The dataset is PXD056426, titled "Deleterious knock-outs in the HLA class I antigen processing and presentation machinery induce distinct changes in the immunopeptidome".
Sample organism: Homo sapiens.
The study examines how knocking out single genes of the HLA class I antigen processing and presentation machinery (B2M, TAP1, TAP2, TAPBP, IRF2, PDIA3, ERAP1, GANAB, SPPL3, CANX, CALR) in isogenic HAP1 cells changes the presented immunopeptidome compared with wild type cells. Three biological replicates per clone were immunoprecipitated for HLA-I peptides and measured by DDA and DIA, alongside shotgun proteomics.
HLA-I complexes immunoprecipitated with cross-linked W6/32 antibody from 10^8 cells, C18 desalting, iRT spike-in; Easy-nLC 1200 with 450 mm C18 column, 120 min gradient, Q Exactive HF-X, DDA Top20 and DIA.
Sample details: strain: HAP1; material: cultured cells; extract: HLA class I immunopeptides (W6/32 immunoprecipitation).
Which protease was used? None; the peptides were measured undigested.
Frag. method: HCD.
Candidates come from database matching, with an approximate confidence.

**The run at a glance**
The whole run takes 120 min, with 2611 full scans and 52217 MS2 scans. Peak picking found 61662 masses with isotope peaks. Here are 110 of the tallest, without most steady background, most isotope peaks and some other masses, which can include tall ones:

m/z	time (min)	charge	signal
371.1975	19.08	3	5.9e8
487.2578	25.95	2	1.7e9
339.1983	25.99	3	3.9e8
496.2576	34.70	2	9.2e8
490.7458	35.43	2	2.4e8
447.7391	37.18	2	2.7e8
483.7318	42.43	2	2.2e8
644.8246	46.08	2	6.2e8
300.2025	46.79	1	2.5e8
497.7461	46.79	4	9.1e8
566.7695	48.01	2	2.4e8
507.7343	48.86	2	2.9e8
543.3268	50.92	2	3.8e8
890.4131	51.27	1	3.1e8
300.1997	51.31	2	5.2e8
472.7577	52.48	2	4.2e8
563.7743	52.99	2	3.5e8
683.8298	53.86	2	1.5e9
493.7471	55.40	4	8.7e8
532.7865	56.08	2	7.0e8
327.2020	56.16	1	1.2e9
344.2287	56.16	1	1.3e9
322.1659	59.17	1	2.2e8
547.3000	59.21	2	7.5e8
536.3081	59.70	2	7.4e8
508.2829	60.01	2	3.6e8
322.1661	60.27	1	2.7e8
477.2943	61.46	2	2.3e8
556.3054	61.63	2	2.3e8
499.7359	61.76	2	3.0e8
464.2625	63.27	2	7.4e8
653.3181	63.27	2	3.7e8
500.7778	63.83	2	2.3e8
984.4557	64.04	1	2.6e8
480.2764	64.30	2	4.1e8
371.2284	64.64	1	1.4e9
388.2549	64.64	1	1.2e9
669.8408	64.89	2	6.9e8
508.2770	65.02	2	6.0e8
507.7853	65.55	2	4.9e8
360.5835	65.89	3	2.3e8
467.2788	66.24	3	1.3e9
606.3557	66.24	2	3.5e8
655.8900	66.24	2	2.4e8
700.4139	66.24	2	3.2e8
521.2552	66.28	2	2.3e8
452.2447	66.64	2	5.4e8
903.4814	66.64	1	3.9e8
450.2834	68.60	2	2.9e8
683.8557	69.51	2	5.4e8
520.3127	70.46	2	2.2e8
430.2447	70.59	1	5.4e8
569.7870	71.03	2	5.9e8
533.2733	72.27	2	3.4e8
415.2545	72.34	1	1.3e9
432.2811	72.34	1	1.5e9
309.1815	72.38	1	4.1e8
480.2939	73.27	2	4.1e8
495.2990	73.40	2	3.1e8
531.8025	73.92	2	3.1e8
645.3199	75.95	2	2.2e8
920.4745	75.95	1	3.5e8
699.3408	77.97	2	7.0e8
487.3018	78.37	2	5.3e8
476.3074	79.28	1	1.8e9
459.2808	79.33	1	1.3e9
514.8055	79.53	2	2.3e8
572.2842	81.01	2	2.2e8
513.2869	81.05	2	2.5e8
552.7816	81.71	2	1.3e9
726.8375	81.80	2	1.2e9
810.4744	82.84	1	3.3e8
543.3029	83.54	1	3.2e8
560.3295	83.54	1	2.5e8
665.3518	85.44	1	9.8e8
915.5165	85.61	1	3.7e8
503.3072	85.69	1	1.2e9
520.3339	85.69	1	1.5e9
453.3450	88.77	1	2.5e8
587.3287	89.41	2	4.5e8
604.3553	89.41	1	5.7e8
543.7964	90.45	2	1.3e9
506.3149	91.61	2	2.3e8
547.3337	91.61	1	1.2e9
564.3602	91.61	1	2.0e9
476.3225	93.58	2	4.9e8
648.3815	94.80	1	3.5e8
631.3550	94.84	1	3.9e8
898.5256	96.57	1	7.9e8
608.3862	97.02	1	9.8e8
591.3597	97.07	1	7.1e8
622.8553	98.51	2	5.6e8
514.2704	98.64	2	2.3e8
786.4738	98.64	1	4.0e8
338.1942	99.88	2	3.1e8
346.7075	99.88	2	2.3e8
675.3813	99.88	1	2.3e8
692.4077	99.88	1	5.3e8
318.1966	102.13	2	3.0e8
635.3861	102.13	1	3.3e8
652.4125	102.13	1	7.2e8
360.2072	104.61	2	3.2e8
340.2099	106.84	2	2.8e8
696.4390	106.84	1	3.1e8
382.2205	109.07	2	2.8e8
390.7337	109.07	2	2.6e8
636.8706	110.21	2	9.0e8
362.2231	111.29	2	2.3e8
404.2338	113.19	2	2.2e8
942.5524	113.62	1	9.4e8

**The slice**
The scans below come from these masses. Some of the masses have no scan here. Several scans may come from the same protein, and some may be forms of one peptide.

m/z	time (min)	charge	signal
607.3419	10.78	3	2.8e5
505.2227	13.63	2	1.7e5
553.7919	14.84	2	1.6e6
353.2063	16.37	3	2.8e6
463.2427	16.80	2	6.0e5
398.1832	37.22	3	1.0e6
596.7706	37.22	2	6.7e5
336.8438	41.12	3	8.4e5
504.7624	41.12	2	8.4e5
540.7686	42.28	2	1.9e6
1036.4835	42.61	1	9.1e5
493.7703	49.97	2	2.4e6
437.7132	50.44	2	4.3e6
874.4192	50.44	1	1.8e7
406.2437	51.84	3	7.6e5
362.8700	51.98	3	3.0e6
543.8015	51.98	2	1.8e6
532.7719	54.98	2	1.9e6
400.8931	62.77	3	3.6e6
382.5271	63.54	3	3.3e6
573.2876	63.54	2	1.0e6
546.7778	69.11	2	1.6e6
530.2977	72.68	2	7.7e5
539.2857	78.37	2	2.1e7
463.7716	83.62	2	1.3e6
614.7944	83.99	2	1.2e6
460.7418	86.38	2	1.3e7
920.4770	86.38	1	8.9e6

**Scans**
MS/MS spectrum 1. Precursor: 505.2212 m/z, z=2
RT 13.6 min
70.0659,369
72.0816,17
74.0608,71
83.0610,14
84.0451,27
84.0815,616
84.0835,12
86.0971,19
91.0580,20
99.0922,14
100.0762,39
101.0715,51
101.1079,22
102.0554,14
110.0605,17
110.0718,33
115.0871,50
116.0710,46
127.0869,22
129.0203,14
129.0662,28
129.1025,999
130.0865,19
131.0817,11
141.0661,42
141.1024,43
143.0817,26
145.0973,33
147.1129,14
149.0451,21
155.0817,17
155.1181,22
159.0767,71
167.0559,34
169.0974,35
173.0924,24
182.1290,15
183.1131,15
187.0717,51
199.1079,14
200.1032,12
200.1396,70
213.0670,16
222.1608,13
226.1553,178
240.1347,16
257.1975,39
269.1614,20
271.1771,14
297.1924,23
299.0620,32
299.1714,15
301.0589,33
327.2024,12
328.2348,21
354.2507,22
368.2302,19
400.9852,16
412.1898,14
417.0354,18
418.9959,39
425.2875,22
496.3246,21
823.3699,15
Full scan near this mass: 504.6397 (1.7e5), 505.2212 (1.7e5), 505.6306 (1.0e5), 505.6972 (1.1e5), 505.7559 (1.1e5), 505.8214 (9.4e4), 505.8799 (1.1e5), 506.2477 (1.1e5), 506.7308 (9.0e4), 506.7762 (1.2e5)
Hits:
1) GESDSQHHL (50%)
Labelled peaks:
- immonium E-H2O, 84.0451
- immonium L/I, 86.0971
- immonium Q, 101.0715
- immonium E, 102.0554
- immonium H, 110.0718
- a2, 159.0767
- b2, 187.0717
- y2, 269.1614
- y7++, 412.1898
- y7, 823.3699

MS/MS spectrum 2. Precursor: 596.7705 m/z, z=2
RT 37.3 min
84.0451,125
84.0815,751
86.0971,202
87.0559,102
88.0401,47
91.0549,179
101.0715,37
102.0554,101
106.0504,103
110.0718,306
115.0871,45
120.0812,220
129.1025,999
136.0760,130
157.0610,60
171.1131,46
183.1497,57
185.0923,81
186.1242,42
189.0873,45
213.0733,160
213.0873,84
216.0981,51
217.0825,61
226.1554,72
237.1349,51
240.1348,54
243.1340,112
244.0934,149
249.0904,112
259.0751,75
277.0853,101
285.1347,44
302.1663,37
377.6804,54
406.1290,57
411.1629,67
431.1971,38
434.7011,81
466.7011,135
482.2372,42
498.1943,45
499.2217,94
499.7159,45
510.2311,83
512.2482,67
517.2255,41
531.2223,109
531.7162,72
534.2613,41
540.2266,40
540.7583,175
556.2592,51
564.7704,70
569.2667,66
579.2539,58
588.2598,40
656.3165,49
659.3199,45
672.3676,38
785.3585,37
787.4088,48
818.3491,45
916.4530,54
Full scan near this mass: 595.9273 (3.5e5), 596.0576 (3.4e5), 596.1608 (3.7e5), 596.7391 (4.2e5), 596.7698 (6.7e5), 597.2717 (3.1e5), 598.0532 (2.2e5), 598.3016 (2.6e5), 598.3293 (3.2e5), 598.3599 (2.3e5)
Hits:
1) M[Oxidation]EEKFHNEL (99%)
Labelled peaks:
- immonium E-H2O, 84.0451
- immonium K-NH3, 84.0815
- immonium L/I, 86.0971
- immonium N, 87.0559
- immonium E, 102.0554
- immonium H, 110.0718
- immonium F, 120.0812
- b2-CH4SO, 213.0873
- y2-H2O, 243.1340
- a2, 249.0904
- b2-H2O, 259.0751
- b2, 277.0853
- b3, 406.1290
- b7++, 466.7011
- y4, 512.2482
- b8++, 531.2223
- precursor-CH4SO++, 564.7704
- precursor-NH3++, 588.2598
- y5, 659.3199
- y6, 787.4088
- b6, 818.3491
- y7, 916.4530

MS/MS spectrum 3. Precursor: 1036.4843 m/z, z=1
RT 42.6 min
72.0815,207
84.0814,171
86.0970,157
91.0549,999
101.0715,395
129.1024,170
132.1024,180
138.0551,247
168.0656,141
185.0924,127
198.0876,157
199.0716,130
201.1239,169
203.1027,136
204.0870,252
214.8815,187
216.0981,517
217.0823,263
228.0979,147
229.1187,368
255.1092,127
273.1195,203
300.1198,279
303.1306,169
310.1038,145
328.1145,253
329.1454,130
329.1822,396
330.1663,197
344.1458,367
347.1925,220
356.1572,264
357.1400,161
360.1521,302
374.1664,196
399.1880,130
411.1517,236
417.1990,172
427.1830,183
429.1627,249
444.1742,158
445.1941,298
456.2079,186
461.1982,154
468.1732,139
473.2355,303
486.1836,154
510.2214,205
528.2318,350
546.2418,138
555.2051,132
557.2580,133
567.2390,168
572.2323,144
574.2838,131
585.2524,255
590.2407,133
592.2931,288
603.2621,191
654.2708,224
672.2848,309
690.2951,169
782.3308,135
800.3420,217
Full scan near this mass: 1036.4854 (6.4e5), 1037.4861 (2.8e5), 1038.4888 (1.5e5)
Hits:
1) VEDTTGSQSL (99%)
Labelled peaks:
- immonium V, 72.0815
- immonium L/I, 86.0970
- immonium Q, 101.0715
- y1, 132.1024
- a2, 201.1239
- b2, 229.1187
- int(GSQ-H2O), 255.1092
- int(GSQ), 273.1195
- int(SQS), 303.1306
- y3-H2O, 329.1822
- b3, 344.1458
- y3, 347.1925
- int(GSQS), 360.1521
- int(TGSQ), 374.1664
- a4, 417.1990
- b4, 445.1941
- y5-H2O, 473.2355
- b5-H2O, 528.2318
- b5, 546.2418
- y6-H2O, 574.2838
- b6-H2O, 585.2524
- y6, 592.2931
- b6, 603.2621
- b7-H2O, 672.2848
- b7, 690.2951
- b8-H2O, 800.3420

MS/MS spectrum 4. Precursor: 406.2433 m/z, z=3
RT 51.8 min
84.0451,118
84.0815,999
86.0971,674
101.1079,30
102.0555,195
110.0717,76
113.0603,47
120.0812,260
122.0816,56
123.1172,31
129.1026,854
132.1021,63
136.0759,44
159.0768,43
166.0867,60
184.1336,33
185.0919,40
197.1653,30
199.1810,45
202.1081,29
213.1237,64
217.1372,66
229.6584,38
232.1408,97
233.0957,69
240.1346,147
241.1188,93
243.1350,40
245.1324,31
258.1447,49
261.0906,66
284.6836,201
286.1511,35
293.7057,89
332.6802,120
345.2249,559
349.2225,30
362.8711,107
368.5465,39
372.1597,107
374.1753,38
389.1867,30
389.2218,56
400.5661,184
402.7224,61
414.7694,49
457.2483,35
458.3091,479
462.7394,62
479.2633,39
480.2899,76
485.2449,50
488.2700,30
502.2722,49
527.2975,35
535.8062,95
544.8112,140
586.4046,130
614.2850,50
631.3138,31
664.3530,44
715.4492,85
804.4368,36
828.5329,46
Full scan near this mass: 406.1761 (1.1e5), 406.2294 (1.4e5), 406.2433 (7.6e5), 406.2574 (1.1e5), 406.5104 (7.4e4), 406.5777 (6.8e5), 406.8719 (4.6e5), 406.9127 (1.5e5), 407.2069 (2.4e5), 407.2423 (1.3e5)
Hits:
1) KEMLEKIGRL (99%)
Labelled peaks:
- immonium E-H2O, 84.0451
- immonium K-NH3, 84.0815
- immonium L/I, 86.0971
- a1, 101.1079
- immonium E, 102.0555
- y1, 132.1021
- int(ML-CO), 217.1372
- y4++, 229.6584
- int(EM-CO), 233.0957
- b2-H2O, 240.1346
- b2-NH3, 241.1188
- int(LE), 243.1350
- int(ML), 245.1324
- b2, 258.1447
- int(EM), 261.0906
- y5++, 293.7057
- y3, 345.2249
- y6-H2O++, 349.2225
- b3-NH3, 372.1597
- int(EML), 374.1753
- b3, 389.1867
- precursor-NH3+++, 400.5661
- y7++, 414.7694
- y4, 458.3091
- y8++, 480.2899
- b4-NH3, 485.2449
- b4, 502.2722
- y9-H2O++, 535.8062
- y9++, 544.8112
- y5, 586.4046
- b5-NH3, 614.2850
- b5, 631.3138
- y6, 715.4492
- y7, 828.5329

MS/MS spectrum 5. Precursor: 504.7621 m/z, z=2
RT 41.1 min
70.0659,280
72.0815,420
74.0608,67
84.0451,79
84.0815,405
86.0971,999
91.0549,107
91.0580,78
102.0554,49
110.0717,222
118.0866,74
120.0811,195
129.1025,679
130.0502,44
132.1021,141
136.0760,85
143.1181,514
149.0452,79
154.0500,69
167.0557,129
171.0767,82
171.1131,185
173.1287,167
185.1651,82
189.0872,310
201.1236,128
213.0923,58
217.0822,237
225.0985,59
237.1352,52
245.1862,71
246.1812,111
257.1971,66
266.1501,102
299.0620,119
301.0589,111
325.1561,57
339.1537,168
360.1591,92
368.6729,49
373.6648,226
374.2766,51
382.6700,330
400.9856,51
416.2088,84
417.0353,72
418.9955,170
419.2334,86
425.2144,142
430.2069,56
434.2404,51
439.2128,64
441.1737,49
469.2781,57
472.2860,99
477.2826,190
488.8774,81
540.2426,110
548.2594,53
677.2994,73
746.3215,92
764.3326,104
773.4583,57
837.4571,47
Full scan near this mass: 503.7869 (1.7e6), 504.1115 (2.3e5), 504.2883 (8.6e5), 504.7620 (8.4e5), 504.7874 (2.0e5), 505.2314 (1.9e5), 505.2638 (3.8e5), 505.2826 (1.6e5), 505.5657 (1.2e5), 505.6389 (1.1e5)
Hits:
1) SESHVHSLL (99%)
Labelled peaks:
- immonium V, 72.0815
- immonium E-H2O, 84.0451
- immonium L/I, 86.0971
- immonium E, 102.0554
- immonium H, 110.0717
- y1, 132.1021
- a2, 189.0872
- b2, 217.0822
- y2, 245.1862
- b6++, 339.1537
- b7-H2O++, 373.6648
- b7++, 382.6700
- b8-H2O++, 430.2069
- b8++, 439.2128
- b4, 441.1737
- y4, 469.2781
- b5, 540.2426
- b6, 677.2994
- b7-H2O, 746.3215
- b7, 764.3326

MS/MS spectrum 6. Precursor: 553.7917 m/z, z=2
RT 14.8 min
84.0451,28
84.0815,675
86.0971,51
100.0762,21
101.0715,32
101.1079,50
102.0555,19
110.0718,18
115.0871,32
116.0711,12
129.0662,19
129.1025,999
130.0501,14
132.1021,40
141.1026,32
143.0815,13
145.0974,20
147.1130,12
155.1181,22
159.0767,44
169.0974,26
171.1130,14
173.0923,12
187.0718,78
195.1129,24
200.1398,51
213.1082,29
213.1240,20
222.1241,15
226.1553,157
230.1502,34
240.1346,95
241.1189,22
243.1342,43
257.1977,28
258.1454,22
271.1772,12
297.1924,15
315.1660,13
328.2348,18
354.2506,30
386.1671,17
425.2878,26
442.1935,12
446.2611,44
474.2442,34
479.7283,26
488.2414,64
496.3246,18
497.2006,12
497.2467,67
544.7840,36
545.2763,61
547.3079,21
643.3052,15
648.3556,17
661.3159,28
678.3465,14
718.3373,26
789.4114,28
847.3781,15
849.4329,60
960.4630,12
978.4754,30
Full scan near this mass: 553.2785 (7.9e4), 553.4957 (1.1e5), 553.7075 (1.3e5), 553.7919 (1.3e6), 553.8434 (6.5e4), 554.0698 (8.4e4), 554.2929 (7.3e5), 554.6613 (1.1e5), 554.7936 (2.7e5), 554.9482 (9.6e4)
Hits:
1) KESNTTKGEL (99%)
Labelled peaks:
- immonium E-H2O, 84.0451
- immonium K-NH3, 84.0815
- immonium L/I, 86.0971
- a1, 101.1079
- immonium E, 102.0555
- y1, 132.1021
- a2, 230.1502
- b2-H2O, 240.1346
- b2-NH3, 241.1189
- y2-H2O, 243.1342
- b2, 258.1454
- int(KGE), 315.1660
- b4-NH3, 442.1935
- y4, 446.2611
- b9-NH3++, 479.7283
- b9++, 488.2414
- precursor-H2O++, 544.7840
- precursor-NH3++, 545.2763
- y5, 547.3079
- b6-H2O, 643.3052
- y6, 648.3556
- b6, 661.3159
- b7, 789.4114
- y8, 849.4329
- y9-H2O, 960.4630
- y9, 978.4754

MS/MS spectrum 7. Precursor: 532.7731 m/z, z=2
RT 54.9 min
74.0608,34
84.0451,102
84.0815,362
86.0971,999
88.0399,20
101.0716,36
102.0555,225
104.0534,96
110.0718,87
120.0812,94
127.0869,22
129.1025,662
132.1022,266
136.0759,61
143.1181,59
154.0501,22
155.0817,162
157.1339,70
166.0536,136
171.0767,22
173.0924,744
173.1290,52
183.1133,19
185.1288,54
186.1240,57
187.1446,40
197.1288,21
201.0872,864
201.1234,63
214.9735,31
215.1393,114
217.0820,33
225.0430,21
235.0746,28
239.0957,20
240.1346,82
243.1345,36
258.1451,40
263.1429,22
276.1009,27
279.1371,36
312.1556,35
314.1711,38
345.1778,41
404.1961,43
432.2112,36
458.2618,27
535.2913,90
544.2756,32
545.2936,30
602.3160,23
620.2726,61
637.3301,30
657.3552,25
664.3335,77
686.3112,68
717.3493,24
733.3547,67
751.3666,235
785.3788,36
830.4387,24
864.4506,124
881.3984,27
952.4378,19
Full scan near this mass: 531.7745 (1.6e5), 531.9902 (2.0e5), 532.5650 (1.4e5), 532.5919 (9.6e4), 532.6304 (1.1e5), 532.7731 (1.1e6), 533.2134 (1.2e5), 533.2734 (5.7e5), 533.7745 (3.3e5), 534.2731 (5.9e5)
Hits:
1) AELSEKSGML (99%)
Labelled peaks:
- immonium E-H2O, 84.0451
- immonium K-NH3, 84.0815
- immonium L/I, 86.0971
- immonium E, 102.0555
- immonium M, 104.0534
- y1, 132.1022
- a2, 173.0924
- int(LS-CO), 173.1290
- int(LS-H2O), 183.1133
- b2, 201.0872
- int(LS), 201.1234
- int(EL-CO), 215.1393
- int(SE), 217.0820
- int(EK-H2O), 240.1346
- int(EL), 243.1345
- int(EK), 258.1451
- y2, 263.1429
- int(SGM), 276.1009
- b3, 314.1711
- int(SEK), 345.1778
- int(KSGM), 404.1961
- int(SEKS), 432.2112
- int(LSEK), 458.2618
- y5, 535.2913
- y6, 664.3335
- y7-H2O, 733.3547
- y7, 751.3666
- y8, 864.4506

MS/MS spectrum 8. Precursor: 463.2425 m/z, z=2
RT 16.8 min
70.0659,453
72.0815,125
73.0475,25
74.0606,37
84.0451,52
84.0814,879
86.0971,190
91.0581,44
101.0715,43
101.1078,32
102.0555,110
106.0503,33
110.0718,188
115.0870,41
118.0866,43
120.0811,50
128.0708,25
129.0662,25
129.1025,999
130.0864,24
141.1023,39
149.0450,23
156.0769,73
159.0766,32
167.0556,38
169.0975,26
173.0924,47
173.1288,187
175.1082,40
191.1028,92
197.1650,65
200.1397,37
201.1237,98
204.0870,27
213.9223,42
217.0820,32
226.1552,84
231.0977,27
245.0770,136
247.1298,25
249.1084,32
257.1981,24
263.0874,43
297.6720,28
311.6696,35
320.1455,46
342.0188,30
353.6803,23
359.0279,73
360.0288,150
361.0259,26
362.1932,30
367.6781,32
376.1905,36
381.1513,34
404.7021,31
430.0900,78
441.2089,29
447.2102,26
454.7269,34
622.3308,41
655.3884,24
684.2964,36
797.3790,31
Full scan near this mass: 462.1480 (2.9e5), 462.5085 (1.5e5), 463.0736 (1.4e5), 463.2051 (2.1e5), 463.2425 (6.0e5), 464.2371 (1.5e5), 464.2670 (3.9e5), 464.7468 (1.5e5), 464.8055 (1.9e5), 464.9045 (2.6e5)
Hits:
1) KIENHEGV (85%)
Labelled peaks:
- immonium V, 72.0815
- immonium E-H2O, 84.0451
- immonium K-NH3, 84.0814
- immonium L/I, 86.0971
- a1, 101.1078
- immonium E, 102.0555
- immonium H, 110.0718
- y1, 118.0866
- y2, 175.1082
- b5++, 311.6696
- b6-NH3++, 367.6781
- b6++, 376.1905
- b7++, 404.7021
- y4, 441.2089
- precursor-NH3++, 454.7269
- b5, 622.3308
- y6, 684.2964
- y7, 797.3790

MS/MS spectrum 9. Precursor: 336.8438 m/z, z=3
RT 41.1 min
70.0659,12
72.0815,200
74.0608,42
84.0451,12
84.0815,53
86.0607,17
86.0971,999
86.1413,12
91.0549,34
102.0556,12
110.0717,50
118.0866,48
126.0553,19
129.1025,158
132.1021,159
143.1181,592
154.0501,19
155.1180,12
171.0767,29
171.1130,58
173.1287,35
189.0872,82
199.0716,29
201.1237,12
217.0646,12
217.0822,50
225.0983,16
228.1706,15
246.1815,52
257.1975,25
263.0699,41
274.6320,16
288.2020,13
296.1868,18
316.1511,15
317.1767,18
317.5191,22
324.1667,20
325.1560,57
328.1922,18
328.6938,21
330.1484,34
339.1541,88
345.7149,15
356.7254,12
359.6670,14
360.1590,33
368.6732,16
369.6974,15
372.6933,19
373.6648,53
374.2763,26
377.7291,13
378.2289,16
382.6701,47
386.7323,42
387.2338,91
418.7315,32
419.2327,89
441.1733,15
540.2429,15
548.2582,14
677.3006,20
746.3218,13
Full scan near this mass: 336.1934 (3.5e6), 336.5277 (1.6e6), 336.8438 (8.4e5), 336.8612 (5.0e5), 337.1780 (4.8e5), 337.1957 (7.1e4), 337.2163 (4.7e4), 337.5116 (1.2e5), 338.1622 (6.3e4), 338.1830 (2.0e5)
Same neutral mass as scan 5, at another charge and at about the same time. The peaks in common include that scan's b2, b4, b5, b6, b6++, b7++ and y1.
Hits:
1) SESHVHSLL (99%)
Labelled peaks:
- immonium V, 72.0815
- immonium E-H2O, 84.0451
- immonium L/I, 86.0971
- immonium E, 102.0556
- immonium H, 110.0717
- y1, 132.1021
- int(SL-CO), 173.1287
- a2, 189.0872
- b2-H2O, 199.0716
- int(SL), 201.1237
- b2, 217.0822
- int(SH), 225.0983
- int(SHV), 324.1667
- b6-H2O++, 330.1484
- b6++, 339.1541
- b7-H2O++, 373.6648
- b7++, 382.6701
- b4, 441.1733
- b5, 540.2429
- b6, 677.3006
- b7-H2O, 746.3218

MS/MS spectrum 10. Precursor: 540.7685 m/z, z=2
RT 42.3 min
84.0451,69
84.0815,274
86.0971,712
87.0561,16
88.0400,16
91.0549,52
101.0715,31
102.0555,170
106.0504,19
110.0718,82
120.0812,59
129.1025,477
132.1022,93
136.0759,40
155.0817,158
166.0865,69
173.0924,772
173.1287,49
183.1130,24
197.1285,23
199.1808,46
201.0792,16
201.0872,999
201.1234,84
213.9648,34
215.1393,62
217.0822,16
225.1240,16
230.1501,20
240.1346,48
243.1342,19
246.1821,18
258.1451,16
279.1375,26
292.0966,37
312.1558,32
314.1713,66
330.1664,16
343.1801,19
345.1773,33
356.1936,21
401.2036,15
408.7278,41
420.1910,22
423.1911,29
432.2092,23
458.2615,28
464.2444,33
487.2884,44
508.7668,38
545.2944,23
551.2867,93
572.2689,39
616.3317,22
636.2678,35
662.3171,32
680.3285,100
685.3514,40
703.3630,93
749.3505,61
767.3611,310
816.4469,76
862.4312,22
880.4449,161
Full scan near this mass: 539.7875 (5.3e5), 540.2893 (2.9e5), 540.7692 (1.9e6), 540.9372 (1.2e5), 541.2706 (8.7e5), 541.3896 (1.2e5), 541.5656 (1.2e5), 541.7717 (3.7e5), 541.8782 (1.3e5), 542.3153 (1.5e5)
Compared with scan 7, the neutral mass is about 15.99 Da heavier. Recurring here: that scan's b2, b3 and y1. Moved by the same mass: that scan's y2 to 279.1375, y5 to 551.2867, y6 to 680.3285, y7 to 767.3611, y8 to 880.4449.
Hits:
1) AELSEKSGM[Oxidation]L (99%)
Labelled peaks:
- immonium E-H2O, 84.0451
- immonium K-NH3, 84.0815
- immonium L/I, 86.0971
- immonium E, 102.0555
- y1, 132.1022
- a2, 173.0924
- int(LS-CO), 173.1287
- int(LS-H2O), 183.1130
- b2, 201.0872
- int(LS), 201.1234
- y2-CH4SO, 215.1393
- int(SE), 217.0822
- int(EL-H2O), 225.1240
- int(EK-CO), 230.1501
- int(EK-H2O), 240.1346
- int(EL), 243.1342
- int(EK), 258.1451
- y2, 279.1375
- int(SGM[Oxidation]), 292.0966
- int(ELS-H2O), 312.1558
- b3, 314.1713
- int(ELS), 330.1664
- int(SEK), 345.1773
- b4, 401.2036
- int(KSGM[Oxidation]), 420.1910
- y4, 423.1911
- y8-NH3++, 432.2092
- int(LSEK), 458.2615
- y5-CH4SO, 487.2884
- precursor-CH4SO++, 508.7668
- y5, 551.2867
- y6-CH4SO, 616.3317
- y6-H2O, 662.3171
- y6, 680.3285
- y7-CH4SO, 703.3630
- y7-H2O, 749.3505
- y7, 767.3611
- y8-CH4SO, 816.4469
- y8-H2O, 862.4312
- y8, 880.4449

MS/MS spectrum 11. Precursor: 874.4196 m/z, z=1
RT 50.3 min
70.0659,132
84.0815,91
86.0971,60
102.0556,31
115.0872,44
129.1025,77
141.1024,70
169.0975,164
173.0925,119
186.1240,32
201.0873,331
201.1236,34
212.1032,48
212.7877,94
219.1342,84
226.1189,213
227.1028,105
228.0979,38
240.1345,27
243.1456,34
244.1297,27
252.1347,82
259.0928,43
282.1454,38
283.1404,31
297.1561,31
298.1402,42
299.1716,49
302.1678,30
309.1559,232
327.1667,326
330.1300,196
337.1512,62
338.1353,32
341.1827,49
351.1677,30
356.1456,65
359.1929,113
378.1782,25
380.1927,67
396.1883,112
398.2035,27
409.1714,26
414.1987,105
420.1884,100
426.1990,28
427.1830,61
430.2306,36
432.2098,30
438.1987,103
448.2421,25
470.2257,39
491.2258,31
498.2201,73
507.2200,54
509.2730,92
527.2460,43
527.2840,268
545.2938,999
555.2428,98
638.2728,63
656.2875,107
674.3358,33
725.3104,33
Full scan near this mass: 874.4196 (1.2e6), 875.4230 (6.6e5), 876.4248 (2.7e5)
Hits:
1) AEEPAGTSL (99%)
Labelled peaks:
- immonium P, 70.0659
- immonium L/I, 86.0971
- immonium E, 102.0556
- int(PA-CO), 141.1024
- int(PA), 169.0975
- a2, 173.0925
- b2, 201.0873
- y2-H2O, 201.1236
- y2, 219.1342
- int(PAG), 226.1189
- int(EP), 227.1028
- int(EE), 259.0928
- int(EPA), 298.1402
- int(PAGT), 327.1667
- b3, 330.1300
- int(EEP-H2O), 338.1353
- int(EEP), 356.1456
- y4-H2O, 359.1929
- b4-H2O, 409.1714
- int(PAGTS), 414.1987
- b4, 427.1830
- y5-H2O, 430.2306
- y5, 448.2421
- a5, 470.2257
- b5, 498.2201
- a6, 527.2460
- y6-H2O, 527.2840
- y6, 545.2938
- b6, 555.2428
- b7-H2O, 638.2728
- b7, 656.2875
- y7, 674.3358
- b8-H2O, 725.3104

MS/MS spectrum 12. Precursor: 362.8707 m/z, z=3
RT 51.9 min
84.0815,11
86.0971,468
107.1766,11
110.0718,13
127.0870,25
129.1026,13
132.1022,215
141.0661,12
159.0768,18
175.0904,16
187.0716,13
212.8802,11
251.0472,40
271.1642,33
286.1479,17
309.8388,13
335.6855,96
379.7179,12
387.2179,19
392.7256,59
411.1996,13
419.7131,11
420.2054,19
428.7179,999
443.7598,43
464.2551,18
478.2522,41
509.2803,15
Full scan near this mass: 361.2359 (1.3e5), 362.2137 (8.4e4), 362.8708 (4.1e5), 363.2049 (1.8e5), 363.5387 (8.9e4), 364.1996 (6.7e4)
Hits:
1) GEERRLDVL (85%)
Labelled peaks:
- immonium L/I, 86.0971
- y1, 132.1022
- a2, 159.0768
- b2, 187.0716
- b7-H2O++, 419.7131
- b7-NH3++, 420.2054
- b7++, 428.7179
- b8++, 478.2522

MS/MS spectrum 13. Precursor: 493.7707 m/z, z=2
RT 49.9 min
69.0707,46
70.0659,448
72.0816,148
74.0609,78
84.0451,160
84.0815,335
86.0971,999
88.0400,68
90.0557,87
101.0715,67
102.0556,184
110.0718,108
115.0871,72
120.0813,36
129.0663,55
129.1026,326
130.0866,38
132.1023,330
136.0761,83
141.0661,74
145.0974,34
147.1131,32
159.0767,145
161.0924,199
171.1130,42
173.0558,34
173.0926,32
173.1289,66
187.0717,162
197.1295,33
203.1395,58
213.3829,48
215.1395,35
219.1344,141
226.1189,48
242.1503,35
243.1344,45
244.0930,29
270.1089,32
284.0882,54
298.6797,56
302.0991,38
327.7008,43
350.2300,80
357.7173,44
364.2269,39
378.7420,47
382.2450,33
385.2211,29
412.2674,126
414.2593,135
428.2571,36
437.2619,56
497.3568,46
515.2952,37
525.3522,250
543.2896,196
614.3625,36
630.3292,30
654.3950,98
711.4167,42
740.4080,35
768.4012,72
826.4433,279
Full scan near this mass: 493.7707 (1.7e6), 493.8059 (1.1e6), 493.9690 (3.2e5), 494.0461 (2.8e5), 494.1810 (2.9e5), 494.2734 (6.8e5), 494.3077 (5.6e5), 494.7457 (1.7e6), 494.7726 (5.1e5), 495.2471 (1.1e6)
Hits:
1) RLAALEGDAA (99%)
Labelled peaks:
- immonium E-H2O, 84.0451
- immonium L/I, 86.0971
- immonium D, 88.0400
- y1, 90.0557
- immonium E, 102.0556
- y2, 161.0924
- int(GDA), 244.0930
- int(EGD-H2O), 284.0882
- int(EGD), 302.0991
- b6++, 327.7008
- b4, 412.2674
- a5, 497.3568
- b5, 525.3522
- b6, 654.3950
- b7, 711.4167
- b8, 826.4433

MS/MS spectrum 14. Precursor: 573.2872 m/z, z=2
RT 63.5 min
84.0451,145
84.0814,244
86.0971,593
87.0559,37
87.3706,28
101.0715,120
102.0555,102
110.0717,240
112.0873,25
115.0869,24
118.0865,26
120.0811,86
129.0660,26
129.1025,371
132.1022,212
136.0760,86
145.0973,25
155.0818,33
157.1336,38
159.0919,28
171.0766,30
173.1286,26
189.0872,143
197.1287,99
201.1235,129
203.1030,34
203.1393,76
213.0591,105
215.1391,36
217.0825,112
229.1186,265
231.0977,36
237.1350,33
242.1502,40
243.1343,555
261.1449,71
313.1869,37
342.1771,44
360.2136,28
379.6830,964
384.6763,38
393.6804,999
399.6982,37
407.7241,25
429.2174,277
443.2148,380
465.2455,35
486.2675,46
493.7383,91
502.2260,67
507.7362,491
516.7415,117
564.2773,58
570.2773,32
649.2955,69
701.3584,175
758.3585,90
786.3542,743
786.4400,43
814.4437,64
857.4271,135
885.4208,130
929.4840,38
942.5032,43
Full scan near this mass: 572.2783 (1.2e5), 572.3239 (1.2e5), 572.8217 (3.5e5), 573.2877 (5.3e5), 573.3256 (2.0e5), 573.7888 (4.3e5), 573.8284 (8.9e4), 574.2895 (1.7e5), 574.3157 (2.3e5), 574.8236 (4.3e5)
Hits:
1) SEERFHVEL (99%)
Labelled peaks:
- immonium E-H2O, 84.0451
- immonium L/I, 86.0971
- immonium E, 102.0555
- immonium H, 110.0717
- immonium R-NH3, 112.0873
- immonium F, 120.0811
- y1, 132.1022
- a2, 189.0872
- int(VE-CO), 201.1235
- b2, 217.0825
- int(VE), 229.1186
- int(HV), 237.1350
- y2-H2O, 243.1343
- y2, 261.1449
- y3, 360.2136
- b6-H2O++, 384.6763
- b6++, 393.6804
- b7++, 443.2148
- y7++, 465.2455
- b4, 502.2260
- b8++, 507.7362
- precursor-H2O++, 564.2773
- int(ERFH), 570.2773
- b5, 649.2955
- a6, 758.3585
- b6, 786.3542
- a7, 857.4271
- b7, 885.4208
- y7, 929.4840

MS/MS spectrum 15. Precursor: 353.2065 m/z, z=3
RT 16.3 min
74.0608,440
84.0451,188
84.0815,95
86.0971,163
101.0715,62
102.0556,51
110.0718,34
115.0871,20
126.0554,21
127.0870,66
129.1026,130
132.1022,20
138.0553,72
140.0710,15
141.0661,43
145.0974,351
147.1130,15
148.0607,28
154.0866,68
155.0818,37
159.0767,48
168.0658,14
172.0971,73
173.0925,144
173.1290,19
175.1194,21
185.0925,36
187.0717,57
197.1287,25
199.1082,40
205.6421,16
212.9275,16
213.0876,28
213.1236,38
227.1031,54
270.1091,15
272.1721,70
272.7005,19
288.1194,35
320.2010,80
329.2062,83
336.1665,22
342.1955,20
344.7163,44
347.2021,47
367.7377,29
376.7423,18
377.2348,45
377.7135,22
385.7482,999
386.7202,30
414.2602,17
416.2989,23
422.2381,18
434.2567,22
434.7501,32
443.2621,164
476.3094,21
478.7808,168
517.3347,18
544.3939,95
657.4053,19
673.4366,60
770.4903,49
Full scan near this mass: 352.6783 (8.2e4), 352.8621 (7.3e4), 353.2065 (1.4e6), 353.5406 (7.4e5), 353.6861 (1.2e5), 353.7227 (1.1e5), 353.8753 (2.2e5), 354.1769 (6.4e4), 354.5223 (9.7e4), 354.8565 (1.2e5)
Hits:
1) TADPEKRKL (99%)
Labelled peaks:
- a1, 74.0608
- immonium E-H2O, 84.0451
- immonium K-NH3, 84.0815
- immonium L/I, 86.0971
- immonium E, 102.0556
- y1, 132.1022
- a2, 145.0974
- b2-H2O, 155.0818
- int(AD-CO), 159.0767
- b2, 173.0925
- int(DP-CO), 185.0925
- int(AD), 187.0717
- int(PE-CO), 199.1082
- int(DP), 213.0876
- int(PE), 227.1031
- b3-H2O, 270.1091
- y4++, 272.7005
- b3, 288.1194
- precursor-H2O+++, 347.2021
- y6-H2O++, 376.7423
- y6-NH3++, 377.2348
- y6++, 385.7482
- y3, 416.2989
- y7-H2O++, 434.2567
- y7-NH3++, 434.7501
- y7++, 443.2621
- y8++, 478.7808
- y4, 544.3939
- y5, 673.4366
- y6, 770.4903

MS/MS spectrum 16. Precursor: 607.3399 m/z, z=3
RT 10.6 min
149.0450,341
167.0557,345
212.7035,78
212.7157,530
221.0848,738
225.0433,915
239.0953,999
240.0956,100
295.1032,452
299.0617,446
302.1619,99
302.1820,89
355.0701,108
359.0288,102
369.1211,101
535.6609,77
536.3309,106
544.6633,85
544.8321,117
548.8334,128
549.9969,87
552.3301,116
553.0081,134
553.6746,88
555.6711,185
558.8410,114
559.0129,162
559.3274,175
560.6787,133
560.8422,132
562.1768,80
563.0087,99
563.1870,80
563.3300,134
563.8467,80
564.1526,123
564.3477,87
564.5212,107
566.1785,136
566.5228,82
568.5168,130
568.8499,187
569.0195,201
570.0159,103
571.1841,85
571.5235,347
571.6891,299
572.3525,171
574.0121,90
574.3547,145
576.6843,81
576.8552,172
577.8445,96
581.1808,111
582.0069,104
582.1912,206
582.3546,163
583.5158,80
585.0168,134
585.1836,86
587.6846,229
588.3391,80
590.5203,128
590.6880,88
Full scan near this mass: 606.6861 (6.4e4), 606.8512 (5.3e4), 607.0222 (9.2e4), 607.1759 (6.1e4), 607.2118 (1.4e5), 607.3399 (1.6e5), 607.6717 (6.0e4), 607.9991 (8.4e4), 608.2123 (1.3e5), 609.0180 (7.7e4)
Hits: not identified

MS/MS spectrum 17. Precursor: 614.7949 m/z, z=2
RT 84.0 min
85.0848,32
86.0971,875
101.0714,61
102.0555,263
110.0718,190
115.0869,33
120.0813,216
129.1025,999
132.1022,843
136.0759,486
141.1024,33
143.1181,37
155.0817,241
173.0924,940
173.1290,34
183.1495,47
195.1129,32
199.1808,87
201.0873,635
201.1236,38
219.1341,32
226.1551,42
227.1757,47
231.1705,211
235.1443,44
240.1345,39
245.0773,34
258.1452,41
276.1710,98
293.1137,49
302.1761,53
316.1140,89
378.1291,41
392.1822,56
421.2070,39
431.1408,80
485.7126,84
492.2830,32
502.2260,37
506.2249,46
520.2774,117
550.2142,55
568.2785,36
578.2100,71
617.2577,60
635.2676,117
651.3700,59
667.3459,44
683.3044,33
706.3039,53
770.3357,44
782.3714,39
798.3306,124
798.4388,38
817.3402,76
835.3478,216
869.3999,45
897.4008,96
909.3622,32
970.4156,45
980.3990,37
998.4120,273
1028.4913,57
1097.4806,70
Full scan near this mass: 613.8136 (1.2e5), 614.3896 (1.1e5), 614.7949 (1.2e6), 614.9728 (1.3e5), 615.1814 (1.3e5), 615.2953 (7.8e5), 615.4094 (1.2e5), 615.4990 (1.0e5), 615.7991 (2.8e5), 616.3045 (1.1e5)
Hits:
1) AEDDFKEYVL (99%)
Labelled peaks:
- immonium L/I, 86.0971
- immonium E, 102.0555
- immonium F, 120.0813
- y1, 132.1022
- immonium Y, 136.0759
- a2, 173.0924
- b2, 201.0873
- y2, 231.1705
- int(KE-H2O), 240.1345
- int(ED), 245.0773
- int(KE), 258.1452
- int(FK), 276.1710
- int(EY), 293.1137
- b3, 316.1140
- int(DDF), 378.1291
- int(EYV), 392.1822
- int(KEY), 421.2070
- b4, 431.1408
- int(DDFK), 506.2249
- int(KEYV), 520.2774
- a5, 550.2142
- int(FKEY), 568.2785
- b5, 578.2100
- y5, 651.3700
- b6, 706.3039
- y6, 798.4388
- b7-H2O, 817.3402
- b7, 835.3478
- a8, 970.4156
- b8-H2O, 980.3990
- b8, 998.4120
- y8, 1028.4913
- b9, 1097.4806

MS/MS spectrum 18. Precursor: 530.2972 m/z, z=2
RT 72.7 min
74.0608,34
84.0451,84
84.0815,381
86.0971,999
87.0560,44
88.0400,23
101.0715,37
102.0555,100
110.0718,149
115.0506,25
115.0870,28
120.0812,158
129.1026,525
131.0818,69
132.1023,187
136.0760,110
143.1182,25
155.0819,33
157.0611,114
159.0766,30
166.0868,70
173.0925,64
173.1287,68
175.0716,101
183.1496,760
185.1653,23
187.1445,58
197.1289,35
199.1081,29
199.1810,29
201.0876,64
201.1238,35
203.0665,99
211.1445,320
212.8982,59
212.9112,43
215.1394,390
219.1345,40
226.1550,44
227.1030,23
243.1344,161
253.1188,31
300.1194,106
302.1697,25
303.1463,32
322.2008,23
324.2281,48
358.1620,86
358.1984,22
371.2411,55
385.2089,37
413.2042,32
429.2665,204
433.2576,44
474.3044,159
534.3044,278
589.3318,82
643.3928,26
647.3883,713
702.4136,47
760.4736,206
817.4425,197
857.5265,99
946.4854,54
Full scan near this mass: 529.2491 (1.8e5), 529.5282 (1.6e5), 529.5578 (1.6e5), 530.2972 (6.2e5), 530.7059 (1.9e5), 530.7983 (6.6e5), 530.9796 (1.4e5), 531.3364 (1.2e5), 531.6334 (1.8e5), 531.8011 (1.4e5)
Hits:
1) SDPILYRPV (99%)
Labelled peaks:
- immonium L/I, 86.0971
- immonium D, 88.0400
- immonium Y, 136.0760
- a2, 175.0716
- int(PI-CO), 183.1496
- y2-H2O, 197.1289
- b2, 203.0665
- int(PI), 211.1445
- y2, 215.1394
- b3, 300.1194
- int(PIL), 324.2281
- y3, 371.2411
- a4, 385.2089
- b4, 413.2042
- y7++, 429.2665
- int(LYR), 433.2576
- y4, 534.3044
- int(PILYR), 643.3928
- y5, 647.3883
- y6, 760.4736
- y7, 857.5265
Likely co-fragmented peptide: LEDLDSRVL (2+), giving y1 132.1023, b2 243.1344, b3 358.1620, y4 474.3044, y5 589.3318, y6 702.4136, y7 817.4425, y8 946.4854

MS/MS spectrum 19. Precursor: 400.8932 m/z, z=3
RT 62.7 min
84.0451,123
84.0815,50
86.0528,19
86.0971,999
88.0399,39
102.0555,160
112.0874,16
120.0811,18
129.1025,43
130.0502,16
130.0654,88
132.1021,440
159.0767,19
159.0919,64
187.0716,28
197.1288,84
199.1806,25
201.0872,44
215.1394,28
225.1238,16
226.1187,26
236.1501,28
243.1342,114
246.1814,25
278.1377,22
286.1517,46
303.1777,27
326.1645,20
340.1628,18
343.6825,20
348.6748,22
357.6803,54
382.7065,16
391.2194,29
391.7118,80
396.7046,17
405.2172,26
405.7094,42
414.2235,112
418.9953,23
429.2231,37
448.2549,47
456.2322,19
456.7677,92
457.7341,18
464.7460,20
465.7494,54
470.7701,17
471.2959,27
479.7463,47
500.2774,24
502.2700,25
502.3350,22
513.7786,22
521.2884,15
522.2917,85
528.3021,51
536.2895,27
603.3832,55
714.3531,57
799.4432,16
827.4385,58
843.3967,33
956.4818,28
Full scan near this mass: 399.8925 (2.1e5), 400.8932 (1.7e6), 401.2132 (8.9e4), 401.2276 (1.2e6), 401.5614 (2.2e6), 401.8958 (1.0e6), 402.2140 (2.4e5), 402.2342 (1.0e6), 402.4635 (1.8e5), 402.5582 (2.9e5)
Hits:
1) REKGNEILEL (85%)
Labelled peaks:
- immonium E-H2O, 84.0451
- immonium K-NH3, 84.0815
- immonium L/I, 86.0971
- immonium E, 102.0555
- immonium R-NH3, 112.0874
- y1, 132.1021
- y2-H2O, 243.1342
- b2, 286.1517
- b6-H2O++, 348.6748
- b6++, 357.6803
- b7-H2O++, 405.2172
- b7-NH3++, 405.7094
- b7++, 414.2235
- b8++, 470.7701
- y9-H2O++, 513.7786
- b6, 714.3531
- a7, 799.4432
- b7, 827.4385

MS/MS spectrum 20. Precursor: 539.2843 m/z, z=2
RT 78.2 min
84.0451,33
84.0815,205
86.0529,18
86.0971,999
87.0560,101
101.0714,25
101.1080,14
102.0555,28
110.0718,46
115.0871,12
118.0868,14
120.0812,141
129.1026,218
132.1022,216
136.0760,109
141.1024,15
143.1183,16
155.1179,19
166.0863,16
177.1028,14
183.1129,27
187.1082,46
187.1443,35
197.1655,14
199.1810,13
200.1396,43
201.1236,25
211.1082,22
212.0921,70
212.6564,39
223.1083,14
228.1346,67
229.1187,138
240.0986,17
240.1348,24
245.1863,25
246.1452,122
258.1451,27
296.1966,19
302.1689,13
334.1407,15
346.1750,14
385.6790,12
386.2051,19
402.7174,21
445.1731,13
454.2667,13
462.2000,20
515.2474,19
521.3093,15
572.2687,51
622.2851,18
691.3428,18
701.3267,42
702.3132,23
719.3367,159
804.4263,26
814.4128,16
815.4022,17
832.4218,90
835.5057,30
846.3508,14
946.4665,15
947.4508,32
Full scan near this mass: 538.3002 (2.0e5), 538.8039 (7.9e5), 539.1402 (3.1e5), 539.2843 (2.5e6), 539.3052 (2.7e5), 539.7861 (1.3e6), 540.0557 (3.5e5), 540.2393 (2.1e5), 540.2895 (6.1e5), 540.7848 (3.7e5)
Hits:
1) KEQEGFINL (99%)
Labelled peaks:
- immonium E-H2O, 84.0451
- immonium K-NH3, 84.0815
- immonium L/I, 86.0971
- immonium N, 87.0560
- immonium Q, 101.0714
- a1, 101.1080
- immonium E, 102.0555
- immonium F, 120.0812
- y1, 132.1022
- y2-H2O, 228.1346
- y2-NH3, 229.1187
- b2-H2O, 240.1348
- y2, 246.1452
- b2, 258.1451
- int(EGF), 334.1407
- b3, 386.2051
- int(QEGF), 462.2000
- b4, 515.2474
- b5, 572.2687
- a6, 691.3428
- b6-H2O, 701.3267
- b6-NH3, 702.3132
- b6, 719.3367
- a7, 804.4263
- b7-H2O, 814.4128
- b7-NH3, 815.4022
- b7, 832.4218
- b8, 946.4665

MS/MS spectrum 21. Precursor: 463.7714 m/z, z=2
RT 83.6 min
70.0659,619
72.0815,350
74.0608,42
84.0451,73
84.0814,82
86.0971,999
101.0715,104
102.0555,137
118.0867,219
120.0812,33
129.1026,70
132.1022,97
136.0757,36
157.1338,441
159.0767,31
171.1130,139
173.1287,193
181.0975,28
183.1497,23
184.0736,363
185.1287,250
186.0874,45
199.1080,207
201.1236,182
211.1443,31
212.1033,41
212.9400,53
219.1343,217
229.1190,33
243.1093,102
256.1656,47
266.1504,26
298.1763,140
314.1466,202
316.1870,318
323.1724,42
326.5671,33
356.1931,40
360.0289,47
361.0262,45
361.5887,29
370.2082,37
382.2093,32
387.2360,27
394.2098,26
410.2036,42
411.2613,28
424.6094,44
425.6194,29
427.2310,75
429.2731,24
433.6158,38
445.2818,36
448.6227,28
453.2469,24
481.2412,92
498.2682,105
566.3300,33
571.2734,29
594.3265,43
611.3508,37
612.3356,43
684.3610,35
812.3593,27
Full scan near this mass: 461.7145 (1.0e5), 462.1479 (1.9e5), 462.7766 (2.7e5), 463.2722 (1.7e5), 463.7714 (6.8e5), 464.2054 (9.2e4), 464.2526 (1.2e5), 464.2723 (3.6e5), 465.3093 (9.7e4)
Hits:
1) ALANQIPTV (98%)
Labelled peaks:
- immonium P, 70.0659
- immonium V, 72.0815
- immonium T, 74.0608
- immonium Q-NH3, 84.0451
- immonium L/I, 86.0971
- immonium Q, 101.0715
- y1, 118.0867
- a2, 157.1338
- int(PT-CO), 171.1130
- int(PT-H2O), 181.0975
- int(IP-CO), 183.1497
- b2, 185.1287
- int(AN), 186.0874
- int(PT), 199.1080
- y2-H2O, 201.1236
- int(IP), 211.1443
- y2, 219.1343
- int(NQ), 243.1093
- b3, 256.1656
- y3-H2O, 298.1763
- int(ANQ), 314.1466
- y3, 316.1870
- int(NQI), 356.1931
- b4, 370.2082
- y4-H2O, 411.2613
- int(LANQ), 427.2310
- y4, 429.2731
- int(NQIP), 453.2469
- b5-NH3, 481.2412
- b5, 498.2682
- b6-NH3, 594.3265
- b6, 611.3508

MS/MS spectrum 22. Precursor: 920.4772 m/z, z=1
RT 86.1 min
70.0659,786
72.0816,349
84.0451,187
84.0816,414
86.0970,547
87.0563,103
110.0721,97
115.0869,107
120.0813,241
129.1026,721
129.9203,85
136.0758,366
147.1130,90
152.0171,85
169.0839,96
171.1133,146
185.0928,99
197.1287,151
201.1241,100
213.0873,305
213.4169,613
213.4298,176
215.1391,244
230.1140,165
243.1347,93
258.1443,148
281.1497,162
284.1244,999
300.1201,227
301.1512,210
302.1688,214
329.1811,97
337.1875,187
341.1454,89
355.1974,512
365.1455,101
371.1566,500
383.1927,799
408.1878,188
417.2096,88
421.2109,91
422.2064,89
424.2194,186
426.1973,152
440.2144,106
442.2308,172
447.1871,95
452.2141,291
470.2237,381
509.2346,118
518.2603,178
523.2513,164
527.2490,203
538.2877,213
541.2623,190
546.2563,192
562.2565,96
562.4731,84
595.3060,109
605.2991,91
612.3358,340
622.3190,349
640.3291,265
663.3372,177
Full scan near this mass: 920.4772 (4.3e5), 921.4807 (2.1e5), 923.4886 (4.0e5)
Hits:
1) GLSPDAVYV (99%)
Labelled peaks:
- immonium P, 70.0659
- immonium V, 72.0816
- immonium L/I, 86.0970
- immonium Y, 136.0758
- b2, 171.1133
- b3, 258.1443
- y2, 281.1497
- int(PDA), 284.1244
- int(SPD), 300.1201
- b4-H2O, 337.1875
- b4, 355.1974
- int(SPDA), 371.1566
- int(PDAV), 383.1927
- a5, 442.2308
- b5-H2O, 452.2141
- b5, 470.2237
- b6-H2O, 523.2513
- b6, 541.2623
- int(PDAVY), 546.2563
- a7, 612.3358
- b7-H2O, 622.3190
- b7, 640.3291
- y6, 663.3372

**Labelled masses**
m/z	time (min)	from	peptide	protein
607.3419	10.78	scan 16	unknown	-
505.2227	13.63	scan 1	GESDSQHHL (uncertain)	CRYBG3, if the peptide is right
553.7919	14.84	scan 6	KESNTTKGEL	TPR
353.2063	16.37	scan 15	TADPEKRKL	EP300 (or a close relative)
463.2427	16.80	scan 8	KIENHEGV	PKM (or a close relative)
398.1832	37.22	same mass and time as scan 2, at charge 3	M[Oxidation]EEKFHNEL	TPR
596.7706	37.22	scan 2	M[Oxidation]EEKFHNEL	TPR
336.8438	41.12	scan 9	SESHVHSLL	PPIP5K1 (or a close relative)
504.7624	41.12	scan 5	SESHVHSLL	PPIP5K1 (or a close relative)
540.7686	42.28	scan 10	AELSEKSGM[Oxidation]L	TPR
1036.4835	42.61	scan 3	VEDTTGSQSL	MSH2
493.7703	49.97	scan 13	RLAALEGDAA	TNIP2
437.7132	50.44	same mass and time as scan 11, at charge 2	AEEPAGTSL	PEX26
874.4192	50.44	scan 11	AEEPAGTSL	PEX26
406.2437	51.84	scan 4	KEMLEKIGRL	TPR
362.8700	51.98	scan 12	GEERRLDVL	PEX26
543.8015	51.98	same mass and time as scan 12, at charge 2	GEERRLDVL	PEX26
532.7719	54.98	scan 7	AELSEKSGML	TPR
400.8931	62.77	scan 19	REKGNEILEL	TPR
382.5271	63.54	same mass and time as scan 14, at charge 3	SEERFHVEL	PPIP5K1 (or a close relative)
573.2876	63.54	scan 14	SEERFHVEL	PPIP5K1 (or a close relative)
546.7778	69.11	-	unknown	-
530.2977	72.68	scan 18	SDPILYRPV	PKM
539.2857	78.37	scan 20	KEQEGFINL	FBXO8
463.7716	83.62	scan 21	ALANQIPTV	MSH2
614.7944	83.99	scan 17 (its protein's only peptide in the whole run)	AEDDFKEYVL	TOPORS (rests on one peptide)
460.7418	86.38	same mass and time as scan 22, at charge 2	GLSPDAVYV	FBXO8
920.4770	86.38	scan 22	GLSPDAVYV	FBXO8

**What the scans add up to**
- Scans 2, 4, 6, 7, 10 and 19: 5 peptides of Nucleoprotein TPR (TPR, P12270). These scans cover residues 153-162, 213-222, 271-279, 340-349 and 1312-1321 of its 2363 residues.
- Scans 3 and 21: 2 peptides of DNA mismatch repair protein Msh2 (MSH2, P43246). These scans cover residues 317-326 and 789-797 of its 934 residues.
- Scans 5, 9 and 14: 2 peptides of Inositol hexakisphosphate and diphosphoinositol-pentakisphosphate kinase 1 (PPIP5K1, Q6PFW1). These scans cover residues 841-849 and 899-907 of its 1433 residues. Each could also come from a close relative.
- Scans 8 and 18: 2 peptides of Pyruvate kinase PKM (PKM, P14618). These scans cover residues 100-108 and 270-277 of its 531 residues. 1 of the peptides could also come from a close relative.
- Scans 11 and 12: 2 peptides of Peroxisome assembly protein 26 (PEX26, Q7Z412). These scans cover residues 71-79 and 188-196 of its 305 residues.
- Scans 20 and 22: 2 peptides of F-box only protein 8 (FBXO8, Q9NRD0). These scans cover residues 63-71 and 254-262 of its 319 residues.